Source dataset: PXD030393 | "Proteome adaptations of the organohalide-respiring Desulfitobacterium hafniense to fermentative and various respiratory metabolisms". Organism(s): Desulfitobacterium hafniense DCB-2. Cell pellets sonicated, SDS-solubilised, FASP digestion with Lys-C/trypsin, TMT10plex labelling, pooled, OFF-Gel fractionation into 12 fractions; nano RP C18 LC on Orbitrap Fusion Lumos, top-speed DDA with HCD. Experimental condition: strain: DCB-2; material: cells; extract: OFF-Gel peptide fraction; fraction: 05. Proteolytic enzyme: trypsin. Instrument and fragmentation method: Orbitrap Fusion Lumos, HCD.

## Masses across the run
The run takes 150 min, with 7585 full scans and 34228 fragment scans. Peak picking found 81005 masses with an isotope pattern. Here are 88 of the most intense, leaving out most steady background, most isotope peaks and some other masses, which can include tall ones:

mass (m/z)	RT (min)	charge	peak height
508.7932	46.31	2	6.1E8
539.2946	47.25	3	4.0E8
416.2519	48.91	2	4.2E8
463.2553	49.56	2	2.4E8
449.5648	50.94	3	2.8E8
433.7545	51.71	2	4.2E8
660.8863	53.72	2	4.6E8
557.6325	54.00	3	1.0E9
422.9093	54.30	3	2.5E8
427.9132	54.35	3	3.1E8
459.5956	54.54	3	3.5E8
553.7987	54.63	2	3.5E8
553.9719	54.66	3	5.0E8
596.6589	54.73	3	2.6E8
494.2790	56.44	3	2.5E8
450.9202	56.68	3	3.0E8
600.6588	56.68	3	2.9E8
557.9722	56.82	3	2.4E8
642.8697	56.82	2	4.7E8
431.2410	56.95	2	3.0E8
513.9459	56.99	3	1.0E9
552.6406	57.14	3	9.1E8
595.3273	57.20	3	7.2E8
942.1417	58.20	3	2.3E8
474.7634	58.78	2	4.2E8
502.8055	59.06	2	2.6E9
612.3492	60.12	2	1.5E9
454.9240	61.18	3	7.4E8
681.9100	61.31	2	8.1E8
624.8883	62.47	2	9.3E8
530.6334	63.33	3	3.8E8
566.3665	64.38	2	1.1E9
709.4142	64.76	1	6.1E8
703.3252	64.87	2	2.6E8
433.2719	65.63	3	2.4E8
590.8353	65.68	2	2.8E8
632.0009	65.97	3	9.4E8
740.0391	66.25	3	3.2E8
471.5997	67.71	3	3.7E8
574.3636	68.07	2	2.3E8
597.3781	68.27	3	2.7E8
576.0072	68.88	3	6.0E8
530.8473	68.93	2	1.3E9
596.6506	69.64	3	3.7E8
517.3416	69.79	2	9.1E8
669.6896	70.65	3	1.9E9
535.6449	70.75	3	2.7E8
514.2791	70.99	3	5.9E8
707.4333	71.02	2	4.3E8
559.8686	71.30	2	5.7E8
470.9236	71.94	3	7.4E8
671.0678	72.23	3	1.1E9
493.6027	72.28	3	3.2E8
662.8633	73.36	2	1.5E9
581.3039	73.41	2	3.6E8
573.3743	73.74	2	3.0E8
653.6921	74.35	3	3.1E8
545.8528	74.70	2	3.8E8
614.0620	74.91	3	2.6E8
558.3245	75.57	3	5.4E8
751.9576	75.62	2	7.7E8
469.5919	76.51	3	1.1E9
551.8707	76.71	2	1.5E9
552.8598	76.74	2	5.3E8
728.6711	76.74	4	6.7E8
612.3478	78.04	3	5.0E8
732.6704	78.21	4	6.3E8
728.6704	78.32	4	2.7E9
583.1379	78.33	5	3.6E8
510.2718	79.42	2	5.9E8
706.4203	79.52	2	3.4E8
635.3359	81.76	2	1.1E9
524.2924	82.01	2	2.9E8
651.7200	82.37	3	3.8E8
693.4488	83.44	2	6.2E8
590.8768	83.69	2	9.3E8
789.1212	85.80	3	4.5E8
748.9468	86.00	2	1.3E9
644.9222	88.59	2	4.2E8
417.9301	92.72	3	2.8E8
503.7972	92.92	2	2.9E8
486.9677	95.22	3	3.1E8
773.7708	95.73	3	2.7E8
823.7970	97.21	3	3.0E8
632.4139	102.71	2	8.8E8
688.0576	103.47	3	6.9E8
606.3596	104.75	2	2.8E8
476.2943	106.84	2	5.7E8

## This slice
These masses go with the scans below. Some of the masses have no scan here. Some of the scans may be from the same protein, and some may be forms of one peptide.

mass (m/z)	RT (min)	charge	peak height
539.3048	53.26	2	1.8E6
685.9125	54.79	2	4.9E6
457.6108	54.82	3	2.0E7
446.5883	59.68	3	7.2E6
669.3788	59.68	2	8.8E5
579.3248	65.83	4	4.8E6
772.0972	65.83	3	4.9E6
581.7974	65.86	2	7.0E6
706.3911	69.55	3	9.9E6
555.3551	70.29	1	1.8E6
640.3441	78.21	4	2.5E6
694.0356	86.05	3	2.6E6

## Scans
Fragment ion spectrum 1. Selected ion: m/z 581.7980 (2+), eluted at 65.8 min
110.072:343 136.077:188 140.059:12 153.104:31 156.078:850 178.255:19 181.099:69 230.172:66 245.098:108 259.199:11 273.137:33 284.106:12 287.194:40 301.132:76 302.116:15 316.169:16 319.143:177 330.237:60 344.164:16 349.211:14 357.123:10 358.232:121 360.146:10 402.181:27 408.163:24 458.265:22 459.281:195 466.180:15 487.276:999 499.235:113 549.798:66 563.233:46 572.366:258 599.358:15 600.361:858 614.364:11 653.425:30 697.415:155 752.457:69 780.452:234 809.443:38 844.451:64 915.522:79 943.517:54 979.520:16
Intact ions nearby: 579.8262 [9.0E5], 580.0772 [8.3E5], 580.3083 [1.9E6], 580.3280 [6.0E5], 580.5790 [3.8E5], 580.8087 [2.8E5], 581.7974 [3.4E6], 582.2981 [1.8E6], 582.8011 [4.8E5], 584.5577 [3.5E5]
Peak assignments: [(156.078, "y1"), (319.143, "y2"), (466.180, "y3"), (563.233, "y4"), (287.194, "b1"), (358.232, "b2"), (487.276, "b3"), (600.361, "b4"), (697.415, "b5"), (844.451, "b6"), (301.132, "y2-H2O"), (402.181, "y3-CH4SO"), (499.235, "y4-CH4SO"), (780.452, "b6-CH4SO"), (943.517, "b7-CH4SO"), (259.199, "a1"), (330.237, "a2"), (459.281, "a3"), (572.366, "a4"), (549.798, "precursor-CH4SO²⁺"), (245.098, "int. PM[Oxidation]"), (408.163, "int. PM[Oxidation]Y"), (110.072, "immonium H"), (136.077, "immonium Y"), (230.172, "cleaved tag")]
Best candidate: [TMT6plex]-GAEIPM[Oxidation]YH
Reliability: very high

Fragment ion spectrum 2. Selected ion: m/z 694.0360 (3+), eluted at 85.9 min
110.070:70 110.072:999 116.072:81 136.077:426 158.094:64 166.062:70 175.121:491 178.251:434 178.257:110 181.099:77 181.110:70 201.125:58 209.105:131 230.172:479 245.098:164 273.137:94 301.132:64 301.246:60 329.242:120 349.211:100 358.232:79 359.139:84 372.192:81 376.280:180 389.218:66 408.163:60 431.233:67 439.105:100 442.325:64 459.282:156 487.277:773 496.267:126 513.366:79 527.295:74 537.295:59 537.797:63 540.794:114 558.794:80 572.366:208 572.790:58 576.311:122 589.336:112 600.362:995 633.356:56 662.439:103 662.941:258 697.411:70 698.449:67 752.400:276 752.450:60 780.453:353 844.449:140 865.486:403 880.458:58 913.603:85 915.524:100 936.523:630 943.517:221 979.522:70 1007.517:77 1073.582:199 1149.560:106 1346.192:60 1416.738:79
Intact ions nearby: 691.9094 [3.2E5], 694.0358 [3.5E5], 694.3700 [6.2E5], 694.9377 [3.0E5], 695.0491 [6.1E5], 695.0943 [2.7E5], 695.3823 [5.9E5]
Relative to scan 1, this peptide measures about 917.50 Da heavier. Recurring here: scan 1's b2, b3, b4, b5 and b6. Shifted by that mass: that scan's y1 to 1073.582 (y9 here).
Peak assignments: [(175.121, "y1"), (389.218, "y3"), (589.336, "y5"), (752.400, "y6"), (865.486, "y7"), (936.523, "y8"), (1073.582, "y9"), (537.295, "y9²⁺"), (358.232, "b2"), (487.277, "b3"), (600.362, "b4"), (697.411, "b5"), (844.449, "b6"), (1007.517, "b7"), (572.790, "b8²⁺"), (158.094, "y1-NH3"), (372.192, "y3-NH3"), (1416.738, "y12-CH4SO"), (780.453, "b6-CH4SO"), (943.517, "b7-CH4SO"), (459.282, "a3"), (572.366, "a4"), (979.522, "a7"), (181.110, "int. HA-CO"), (201.125, "int. TV"), (209.105, "int. HA"), (245.098, "int. PM[Oxidation]"), (273.137, "int. YH-CO"), (301.132, "int. YH"), (408.163, "int. PM[Oxidation]Y"), (110.072, "immonium H"), (136.077, "immonium Y"), (230.172, "cleaved tag"), (537.797, "y9²⁺ M+1")]
Best candidate: [TMT6plex]-GAEIPM[Oxidation]YHAIYTVVDR
Reliability: very high

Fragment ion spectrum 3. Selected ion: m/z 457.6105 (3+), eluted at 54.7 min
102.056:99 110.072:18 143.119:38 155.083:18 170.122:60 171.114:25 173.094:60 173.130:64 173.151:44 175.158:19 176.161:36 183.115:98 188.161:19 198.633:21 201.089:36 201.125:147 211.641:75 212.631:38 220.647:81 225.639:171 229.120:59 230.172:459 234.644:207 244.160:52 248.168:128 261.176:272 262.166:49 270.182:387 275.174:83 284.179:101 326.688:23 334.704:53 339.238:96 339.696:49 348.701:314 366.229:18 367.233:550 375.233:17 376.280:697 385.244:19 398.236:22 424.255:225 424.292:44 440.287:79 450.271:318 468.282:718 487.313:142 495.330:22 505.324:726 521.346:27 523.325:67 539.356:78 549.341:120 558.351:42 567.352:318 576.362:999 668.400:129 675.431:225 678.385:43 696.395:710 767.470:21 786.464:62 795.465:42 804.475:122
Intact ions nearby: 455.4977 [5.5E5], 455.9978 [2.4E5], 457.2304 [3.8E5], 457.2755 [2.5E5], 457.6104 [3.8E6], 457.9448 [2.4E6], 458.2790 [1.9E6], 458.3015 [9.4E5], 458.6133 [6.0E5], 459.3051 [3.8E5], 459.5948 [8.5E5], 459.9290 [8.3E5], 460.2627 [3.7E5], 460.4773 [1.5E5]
Peak assignments: [(376.280, "y1"), (505.324, "y2"), (576.362, "y3"), (675.431, "y4"), (804.475, "y5"), (367.233, "b1"), (468.282, "b2"), (234.644, "b2²⁺"), (567.352, "b3"), (284.179, "b3²⁺"), (696.395, "b4"), (348.701, "b4²⁺"), (795.465, "b5"), (398.236, "b5²⁺"), (487.313, "y2-H2O"), (244.160, "y2-H2O²⁺"), (558.351, "y3-H2O"), (786.464, "y5-H2O"), (450.271, "b2-H2O"), (225.639, "b2-H2O²⁺"), (549.341, "b3-H2O"), (275.174, "b3-H2O²⁺"), (678.385, "b4-H2O"), (339.696, "b4-H2O²⁺"), (339.238, "a1"), (440.287, "a2"), (539.356, "a3"), (668.400, "a4"), (767.470, "a5"), (143.119, "int. VA-CO"), (171.114, "int. VA"), (173.094, "int. AE-CO"), (173.130, "int. TV-CO"), (183.115, "int. TV-H2O"), (201.089, "int. AE"), (201.125, "int. TV"), (229.120, "int. VE"), (102.056, "immonium E"), (110.072, "immonium H"), (230.172, "cleaved tag")]
Best candidate: [TMT6plex]-HTVEVAEK[TMT6plex]
Reliability: very high

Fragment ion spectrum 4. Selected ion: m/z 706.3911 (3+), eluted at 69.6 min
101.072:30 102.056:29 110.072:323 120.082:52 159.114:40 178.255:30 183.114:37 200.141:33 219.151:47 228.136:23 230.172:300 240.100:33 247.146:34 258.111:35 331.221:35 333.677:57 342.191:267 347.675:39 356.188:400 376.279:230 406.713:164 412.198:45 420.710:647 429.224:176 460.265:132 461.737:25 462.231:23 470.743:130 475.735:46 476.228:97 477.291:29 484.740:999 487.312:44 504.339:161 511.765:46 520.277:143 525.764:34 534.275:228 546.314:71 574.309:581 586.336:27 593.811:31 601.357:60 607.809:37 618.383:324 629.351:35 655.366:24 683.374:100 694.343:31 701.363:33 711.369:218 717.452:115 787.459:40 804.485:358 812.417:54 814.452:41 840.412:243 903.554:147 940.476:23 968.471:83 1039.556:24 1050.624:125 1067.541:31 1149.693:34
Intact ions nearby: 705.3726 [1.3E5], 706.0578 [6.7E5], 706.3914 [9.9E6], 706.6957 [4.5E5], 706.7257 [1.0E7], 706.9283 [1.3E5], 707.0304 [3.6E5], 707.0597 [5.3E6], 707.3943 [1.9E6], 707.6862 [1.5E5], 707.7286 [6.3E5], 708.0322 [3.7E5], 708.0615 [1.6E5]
Peak assignments: [(376.279, "y1"), (504.339, "y2"), (618.383, "y3"), (717.452, "y4"), (804.485, "y5"), (903.554, "y6"), (1050.624, "y7"), (1149.693, "y8"), (331.221, "b1"), (460.265, "b2"), (574.309, "b3"), (711.369, "b4"), (356.188, "b4²⁺"), (840.412, "b5"), (420.710, "b5²⁺"), (968.471, "b6"), (484.740, "b6²⁺"), (1067.541, "b7"), (534.275, "b7²⁺"), (607.809, "b8²⁺"), (487.312, "y2-NH3"), (601.357, "y3-NH3"), (787.459, "y5-NH3"), (694.343, "b4-NH3"), (347.675, "b4-NH3²⁺"), (412.198, "b5-NH3²⁺"), (475.735, "b6-H2O²⁺"), (476.228, "b6-NH3²⁺"), (525.764, "b7-NH3²⁺"), (546.314, "a3"), (683.374, "a4"), (812.417, "a5"), (940.476, "a6"), (200.141, "int. QV-CO"), (219.151, "int. VF-CO"), (228.136, "int. QV"), (240.100, "int. EQ-H2O"), (247.146, "int. VF"), (258.111, "int. EQ"), (101.072, "immonium Q"), (102.056, "immonium E"), (110.072, "immonium H"), (120.082, "immonium F"), (230.172, "cleaved tag")]
Best candidate: [TMT6plex]-TENHEQVFVSVNQK[TMT6plex]
Reliability: very high

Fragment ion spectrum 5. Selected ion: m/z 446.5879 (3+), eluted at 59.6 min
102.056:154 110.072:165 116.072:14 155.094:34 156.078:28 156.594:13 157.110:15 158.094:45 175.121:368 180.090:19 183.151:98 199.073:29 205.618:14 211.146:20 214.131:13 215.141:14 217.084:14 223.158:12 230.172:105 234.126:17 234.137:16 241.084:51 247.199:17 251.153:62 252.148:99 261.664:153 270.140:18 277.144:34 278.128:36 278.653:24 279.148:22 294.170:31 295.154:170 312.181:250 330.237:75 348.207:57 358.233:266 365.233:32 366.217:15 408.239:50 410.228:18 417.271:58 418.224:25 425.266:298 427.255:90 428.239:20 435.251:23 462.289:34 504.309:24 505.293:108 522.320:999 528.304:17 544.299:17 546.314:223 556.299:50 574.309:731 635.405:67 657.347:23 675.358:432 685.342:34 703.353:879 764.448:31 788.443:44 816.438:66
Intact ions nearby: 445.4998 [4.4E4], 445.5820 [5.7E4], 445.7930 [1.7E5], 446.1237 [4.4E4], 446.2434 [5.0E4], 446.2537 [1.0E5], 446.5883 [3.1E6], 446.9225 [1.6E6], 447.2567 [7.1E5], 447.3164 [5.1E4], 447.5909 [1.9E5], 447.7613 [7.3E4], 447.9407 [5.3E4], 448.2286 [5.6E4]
Peak assignments: [(175.121, "y1"), (312.181, "y2"), (156.594, "y2²⁺"), (425.266, "y3"), (522.320, "y4"), (261.664, "y4²⁺"), (635.405, "y5"), (764.448, "y6"), (358.233, "b1"), (574.309, "b3"), (703.353, "b4"), (816.438, "b5"), (157.110, "y1-H2O"), (158.094, "y1-NH3"), (294.170, "y2-H2O"), (295.154, "y2-NH3"), (408.239, "y3-NH3"), (504.309, "y4-H2O"), (505.293, "y4-NH3"), (427.255, "b2-H2O"), (428.239, "b2-NH3"), (556.299, "b3-H2O"), (685.342, "b4-H2O"), (330.237, "a1"), (417.271, "a2"), (546.314, "a3"), (675.358, "a4"), (788.443, "a5"), (183.151, "int. LP-CO"), (199.073, "int. SE-H2O"), (211.146, "int. LP"), (217.084, "int. SE"), (223.158, "int. LH-CO"), (251.153, "int. LH"), (348.207, "int. PLH"), (102.056, "immonium E"), (110.072, "immonium H"), (230.172, "cleaved tag")]
Best candidate: [TMT6plex]-QSEELPLHR
Reliability: very high

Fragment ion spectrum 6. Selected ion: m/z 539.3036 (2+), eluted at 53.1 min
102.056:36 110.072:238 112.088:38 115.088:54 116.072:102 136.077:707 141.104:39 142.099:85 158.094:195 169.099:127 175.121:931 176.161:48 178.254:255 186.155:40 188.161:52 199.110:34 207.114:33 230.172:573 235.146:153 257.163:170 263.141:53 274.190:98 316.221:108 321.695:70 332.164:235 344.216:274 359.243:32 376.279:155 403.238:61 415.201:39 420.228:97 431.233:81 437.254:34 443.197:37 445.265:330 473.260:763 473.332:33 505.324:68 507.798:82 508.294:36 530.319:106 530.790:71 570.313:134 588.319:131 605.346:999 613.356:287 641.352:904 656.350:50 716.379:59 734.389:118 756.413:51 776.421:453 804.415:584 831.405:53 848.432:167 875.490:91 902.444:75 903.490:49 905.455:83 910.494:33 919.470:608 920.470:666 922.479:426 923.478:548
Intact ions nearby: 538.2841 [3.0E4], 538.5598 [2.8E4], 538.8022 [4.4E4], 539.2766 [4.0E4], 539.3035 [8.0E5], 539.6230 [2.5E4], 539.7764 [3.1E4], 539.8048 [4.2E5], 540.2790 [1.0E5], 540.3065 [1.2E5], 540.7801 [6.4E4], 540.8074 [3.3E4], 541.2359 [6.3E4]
Peak assignments: [(175.121, "y1"), (274.190, "y2"), (437.254, "y3"), (508.294, "y4"), (605.346, "y5"), (734.389, "y6"), (344.216, "b1"), (473.260, "b2"), (570.313, "b3"), (641.352, "b4"), (804.415, "b5"), (903.490, "b6"), (158.094, "y1-NH3"), (257.163, "y2-NH3"), (420.228, "y3-NH3"), (588.319, "y5-NH3"), (716.379, "y6-H2O"), (316.221, "a1"), (445.265, "a2"), (613.356, "a4"), (776.421, "a5"), (875.490, "a6"), (530.790, "precursor-NH3²⁺"), (141.104, "int. PA-CO"), (169.099, "int. PA"), (235.146, "int. YV-CO"), (263.141, "int. YV"), (332.164, "int. PAY"), (431.233, "int. PAYV"), (102.056, "immonium E"), (112.088, "immonium R-NH3"), (136.077, "immonium Y"), (230.172, "cleaved tag")]
Best candidate: [TMT6plex]-NEPAYVR
Reliability: very high

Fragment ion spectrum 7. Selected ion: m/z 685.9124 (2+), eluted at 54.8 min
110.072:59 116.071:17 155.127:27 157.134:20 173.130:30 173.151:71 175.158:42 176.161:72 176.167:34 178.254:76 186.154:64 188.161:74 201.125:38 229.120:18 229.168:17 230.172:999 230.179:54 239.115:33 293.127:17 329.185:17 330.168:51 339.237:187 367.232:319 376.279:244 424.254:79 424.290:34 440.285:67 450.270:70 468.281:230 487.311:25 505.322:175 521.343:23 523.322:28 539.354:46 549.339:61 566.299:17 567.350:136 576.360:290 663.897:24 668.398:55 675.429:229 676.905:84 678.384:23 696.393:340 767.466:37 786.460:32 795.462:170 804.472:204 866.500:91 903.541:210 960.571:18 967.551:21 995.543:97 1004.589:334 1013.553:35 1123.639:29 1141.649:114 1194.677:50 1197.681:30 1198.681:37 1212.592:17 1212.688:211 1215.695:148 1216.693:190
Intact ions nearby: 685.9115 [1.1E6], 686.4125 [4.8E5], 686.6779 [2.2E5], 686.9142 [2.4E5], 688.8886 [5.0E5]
The same neutral mass as scan 3, at another charge and at about the same time. Recurring here: scan 3's b3, b4, b5, y1, y2, y3, y4 and y5.
Peak assignments: [(376.279, "y1"), (505.322, "y2"), (576.360, "y3"), (675.429, "y4"), (804.472, "y5"), (903.541, "y6"), (1004.589, "y7"), (367.232, "b1"), (468.281, "b2"), (567.350, "b3"), (696.393, "b4"), (795.462, "b5"), (866.500, "b6"), (995.543, "b7"), (487.311, "y2-H2O"), (786.460, "y5-H2O"), (450.270, "b2-H2O"), (549.339, "b3-H2O"), (678.384, "b4-H2O"), (339.237, "a1"), (440.285, "a2"), (539.354, "a3"), (668.398, "a4"), (767.466, "a5"), (967.551, "a7"), (676.905, "precursor-H2O²⁺"), (173.130, "int. TV-CO"), (201.125, "int. TV"), (229.120, "int. VE"), (330.168, "int. TVE"), (110.072, "immonium H"), (230.172, "cleaved tag")]
Best candidate: [TMT6plex]-HTVEVAEK[TMT6plex]
Reliability: very high

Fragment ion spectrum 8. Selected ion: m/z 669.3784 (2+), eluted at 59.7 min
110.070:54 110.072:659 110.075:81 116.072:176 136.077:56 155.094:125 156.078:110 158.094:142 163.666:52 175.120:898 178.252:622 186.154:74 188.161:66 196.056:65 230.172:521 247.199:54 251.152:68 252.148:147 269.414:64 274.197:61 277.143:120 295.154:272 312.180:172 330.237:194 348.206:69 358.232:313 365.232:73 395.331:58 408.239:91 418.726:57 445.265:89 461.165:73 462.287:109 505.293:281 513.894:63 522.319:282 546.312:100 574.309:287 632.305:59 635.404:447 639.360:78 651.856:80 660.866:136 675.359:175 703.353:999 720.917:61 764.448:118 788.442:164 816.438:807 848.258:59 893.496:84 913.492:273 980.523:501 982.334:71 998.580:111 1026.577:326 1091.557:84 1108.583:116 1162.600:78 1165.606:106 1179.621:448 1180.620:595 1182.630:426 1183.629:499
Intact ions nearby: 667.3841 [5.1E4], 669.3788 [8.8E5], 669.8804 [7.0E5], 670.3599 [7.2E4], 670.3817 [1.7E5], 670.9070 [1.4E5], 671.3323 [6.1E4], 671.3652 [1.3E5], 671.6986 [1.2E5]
The same neutral mass as scan 5, at another charge and at about the same time. Recurring here: that scan's b3, b4, b5, y1, y2, y4, y5 and y6.
Peak assignments: [(175.120, "y1"), (312.180, "y2"), (522.319, "y4"), (635.404, "y5"), (764.448, "y6"), (893.496, "y7"), (980.523, "y8"), (358.232, "b1"), (445.265, "b2"), (574.309, "b3"), (703.353, "b4"), (816.438, "b5"), (913.492, "b6"), (1026.577, "b7"), (158.094, "y1-NH3"), (295.154, "y2-NH3"), (408.239, "y3-NH3"), (505.293, "y4-NH3"), (330.237, "a1"), (546.312, "a3"), (675.359, "a4"), (788.442, "a5"), (998.580, "a7"), (660.866, "precursor-NH3²⁺"), (251.152, "int. LH"), (348.206, "int. PLH"), (110.072, "immonium H"), (230.172, "cleaved tag")]
Best candidate: [TMT6plex]-QSEELPLHR
Reliability: very high

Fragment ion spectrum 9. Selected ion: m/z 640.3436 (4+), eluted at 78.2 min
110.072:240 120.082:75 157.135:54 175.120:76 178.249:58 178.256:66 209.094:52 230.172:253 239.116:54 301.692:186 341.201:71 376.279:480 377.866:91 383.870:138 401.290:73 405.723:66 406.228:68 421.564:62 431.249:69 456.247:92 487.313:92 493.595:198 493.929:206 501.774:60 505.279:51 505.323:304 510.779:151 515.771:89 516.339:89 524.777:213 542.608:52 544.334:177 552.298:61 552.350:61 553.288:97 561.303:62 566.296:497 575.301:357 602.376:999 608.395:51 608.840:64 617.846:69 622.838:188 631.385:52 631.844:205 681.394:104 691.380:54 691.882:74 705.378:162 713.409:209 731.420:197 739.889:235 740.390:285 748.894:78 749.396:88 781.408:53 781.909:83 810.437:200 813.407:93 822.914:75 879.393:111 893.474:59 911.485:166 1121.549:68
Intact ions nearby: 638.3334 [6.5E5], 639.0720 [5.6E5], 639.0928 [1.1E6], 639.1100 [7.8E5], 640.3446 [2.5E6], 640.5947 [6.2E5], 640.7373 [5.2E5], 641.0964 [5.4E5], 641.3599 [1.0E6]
Peak assignments: [(376.279, "y1"), (505.323, "y2"), (602.376, "y3"), (301.692, "y3²⁺"), (731.420, "y4"), (431.249, "b3"), (544.334, "b4"), (681.394, "b5"), (341.201, "b5²⁺"), (810.437, "b6"), (405.723, "b6²⁺"), (911.485, "b7"), (456.247, "b7²⁺"), (524.777, "b8²⁺"), (575.301, "b9²⁺"), (383.870, "b9³⁺"), (631.844, "b10²⁺"), (421.564, "b10³⁺"), (705.378, "b11²⁺"), (748.894, "b12²⁺"), (487.313, "y2-H2O"), (713.409, "y4-H2O"), (893.474, "b7-H2O"), (515.771, "b8-H2O²⁺"), (566.296, "b9-H2O²⁺"), (622.838, "b10-H2O²⁺"), (739.889, "b12-H2O²⁺"), (813.407, "b13-H2O²⁺"), (516.339, "a4"), (239.116, "int. TH"), (110.072, "immonium H"), (120.082, "immonium F"), (230.172, "cleaved tag"), (406.228, "b6²⁺ M+1"), (740.390, "b12-H2O²⁺ M+1"), (749.396, "b12²⁺ M+1")]
Best candidate: [TMT6plex]-GSGIHETHTLFSM[Oxidation]AIEPEK[TMT6plex]
Reliability: very high

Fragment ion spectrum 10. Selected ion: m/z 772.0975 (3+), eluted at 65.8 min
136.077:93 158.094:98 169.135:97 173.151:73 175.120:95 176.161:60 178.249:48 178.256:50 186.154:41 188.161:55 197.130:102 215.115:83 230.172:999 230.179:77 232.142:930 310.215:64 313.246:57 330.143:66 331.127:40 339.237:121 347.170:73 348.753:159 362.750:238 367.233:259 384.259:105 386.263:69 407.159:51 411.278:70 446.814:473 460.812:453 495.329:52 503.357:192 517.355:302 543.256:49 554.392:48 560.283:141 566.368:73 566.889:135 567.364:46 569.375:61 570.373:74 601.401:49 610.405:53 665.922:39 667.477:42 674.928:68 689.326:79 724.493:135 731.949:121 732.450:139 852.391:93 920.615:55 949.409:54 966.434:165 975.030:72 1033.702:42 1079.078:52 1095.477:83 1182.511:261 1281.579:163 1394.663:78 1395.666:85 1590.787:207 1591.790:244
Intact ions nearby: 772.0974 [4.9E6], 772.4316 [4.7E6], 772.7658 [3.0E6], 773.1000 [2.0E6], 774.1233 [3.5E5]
Peak assignments: [(175.120, "y1"), (232.142, "y2"), (347.170, "y3"), (560.283, "y5"), (689.326, "y6"), (852.391, "y7"), (966.434, "y8"), (1095.477, "y9"), (1182.511, "y10"), (1281.579, "y11"), (1394.663, "y12"), (1590.787, "y14"), (367.233, "b1"), (724.493, "b2"), (362.750, "b2²⁺"), (411.278, "b3²⁺"), (920.615, "b4"), (460.812, "b4²⁺"), (1033.702, "b5"), (517.355, "b5²⁺"), (566.889, "b6²⁺"), (610.405, "b7²⁺"), (674.928, "b8²⁺"), (731.949, "b9²⁺"), (158.094, "y1-NH3"), (215.115, "y2-NH3"), (330.143, "y3-NH3"), (543.256, "y5-NH3"), (949.409, "y8-NH3"), (601.401, "b7-H2O²⁺"), (665.922, "b8-H2O²⁺"), (339.237, "a1"), (169.135, "int. PV-CO"), (197.130, "int. PV"), (310.215, "int. PVI"), (331.127, "int. SEN"), (407.159, "int. ENY"), (554.392, "int. K[TMT6plex]PV"), (667.477, "int. K[TMT6plex]PVI"), (136.077, "immonium Y"), (230.172, "cleaved tag"), (732.450, "b9²⁺ M+1"), (1395.666, "y12 M+1"), (1591.790, "y14 M+1")]
Best candidate: [TMT6plex]-HK[TMT6plex]PVIVSENYENVDGR
Reliability: very high

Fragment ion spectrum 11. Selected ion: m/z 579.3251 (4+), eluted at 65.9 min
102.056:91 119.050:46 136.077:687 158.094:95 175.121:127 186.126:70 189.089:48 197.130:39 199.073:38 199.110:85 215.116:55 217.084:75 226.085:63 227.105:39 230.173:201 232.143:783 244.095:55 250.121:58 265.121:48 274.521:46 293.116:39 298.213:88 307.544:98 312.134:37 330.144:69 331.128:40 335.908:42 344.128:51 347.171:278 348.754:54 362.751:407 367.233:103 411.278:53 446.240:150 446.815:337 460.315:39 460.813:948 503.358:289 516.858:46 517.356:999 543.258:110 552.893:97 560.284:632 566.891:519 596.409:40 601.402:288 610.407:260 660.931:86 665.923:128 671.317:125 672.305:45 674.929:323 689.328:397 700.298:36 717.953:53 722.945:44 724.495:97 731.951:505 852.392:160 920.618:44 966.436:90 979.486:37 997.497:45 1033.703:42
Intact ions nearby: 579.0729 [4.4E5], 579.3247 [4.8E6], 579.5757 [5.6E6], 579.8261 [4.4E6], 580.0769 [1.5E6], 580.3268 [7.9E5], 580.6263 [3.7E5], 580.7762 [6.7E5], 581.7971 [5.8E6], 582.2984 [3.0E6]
The same neutral mass as scan 10, in a different charge state and at about the same time. Shared peaks include that scan's b9²⁺, y1, y2, y3, y5, y6, y7 and y8.
Peak assignments: [(175.121, "y1"), (232.143, "y2"), (347.171, "y3"), (446.240, "y4"), (560.284, "y5"), (689.328, "y6"), (852.392, "y7"), (966.436, "y8"), (367.233, "b1"), (724.495, "b2"), (362.751, "b2²⁺"), (411.278, "b3²⁺"), (274.521, "b3³⁺"), (920.618, "b4"), (460.813, "b4²⁺"), (307.544, "b4³⁺"), (1033.703, "b5"), (517.356, "b5²⁺"), (566.891, "b6²⁺"), (610.407, "b7²⁺"), (674.929, "b8²⁺"), (731.951, "b9²⁺"), (158.094, "y1-NH3"), (215.116, "y2-NH3"), (330.144, "y3-NH3"), (543.258, "y5-NH3"), (671.317, "y6-H2O"), (672.305, "y6-NH3"), (601.402, "b7-H2O²⁺"), (665.923, "b8-H2O²⁺"), (722.945, "b9-H2O²⁺"), (189.089, "int. SE-CO"), (197.130, "int. PV"), (199.073, "int. SE-H2O"), (217.084, "int. SE"), (226.085, "int. EN-H2O"), (244.095, "int. EN"), (265.121, "int. YE-CO"), (293.116, "int. YE"), (331.128, "int. SEN"), (102.056, "immonium E"), (136.077, "immonium Y"), (230.173, "cleaved tag")]
Best candidate: [TMT6plex]-HK[TMT6plex]PVIVSENYENVDGR
Reliability: very high

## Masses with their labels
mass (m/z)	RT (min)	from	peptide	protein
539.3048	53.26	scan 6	[TMT6plex]-NEPAYVR	Hydrolase, TatD family (B8FY32)
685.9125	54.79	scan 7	[TMT6plex]-HTVEVAEK[TMT6plex]	Hydrolase, TatD family (B8FY32)
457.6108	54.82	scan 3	[TMT6plex]-HTVEVAEK[TMT6plex]	Hydrolase, TatD family (B8FY32)
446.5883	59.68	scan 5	[TMT6plex]-QSEELPLHR	Uncharacterized protein (B8FZS3)
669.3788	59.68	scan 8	[TMT6plex]-QSEELPLHR	Uncharacterized protein (B8FZS3)
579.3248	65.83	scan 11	[TMT6plex]-HK[TMT6plex]PVIVSENYENVDGR	Uncharacterized protein (B8FZS3)
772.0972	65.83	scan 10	[TMT6plex]-HK[TMT6plex]PVIVSENYENVDGR	Uncharacterized protein (B8FZS3)
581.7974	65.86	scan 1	[TMT6plex]-GAEIPM[Oxidation]YH	Nitrogen regulatory protein P-II (B8G0Y8)
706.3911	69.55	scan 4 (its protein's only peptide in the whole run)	[TMT6plex]-TENHEQVFVSVNQK[TMT6plex]	Uncharacterized protein (B8FYI3) (rests on one peptide)
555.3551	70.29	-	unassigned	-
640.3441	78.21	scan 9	[TMT6plex]-GSGIHETHTLFSM[Oxidation]AIEPEK[TMT6plex]	Nitrogen regulatory protein P-II (B8G0Y8)
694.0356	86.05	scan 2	[TMT6plex]-GAEIPM[Oxidation]YHAIYTVVDR	Nitrogen regulatory protein P-II (B8G0Y8)

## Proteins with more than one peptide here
- Scans 1, 2 and 9: 3 peptides of Nitrogen regulatory protein P-II (Dhaf_1144, B8G0Y8). These scans cover residues 117-132 and 157-175 of its 221 residues.
- Scans 3, 6 and 7: 2 peptides of Hydrolase, TatD family (Dhaf_0068, B8FY32). These scans cover residues 184-191 and 216-222 of its 253 residues.
- Scans 5, 8, 10 and 11: 2 peptides of Uncharacterized protein (Dhaf_1087, B8FZS3). These scans cover residues 9-24 and 64-72 of its 159 residues.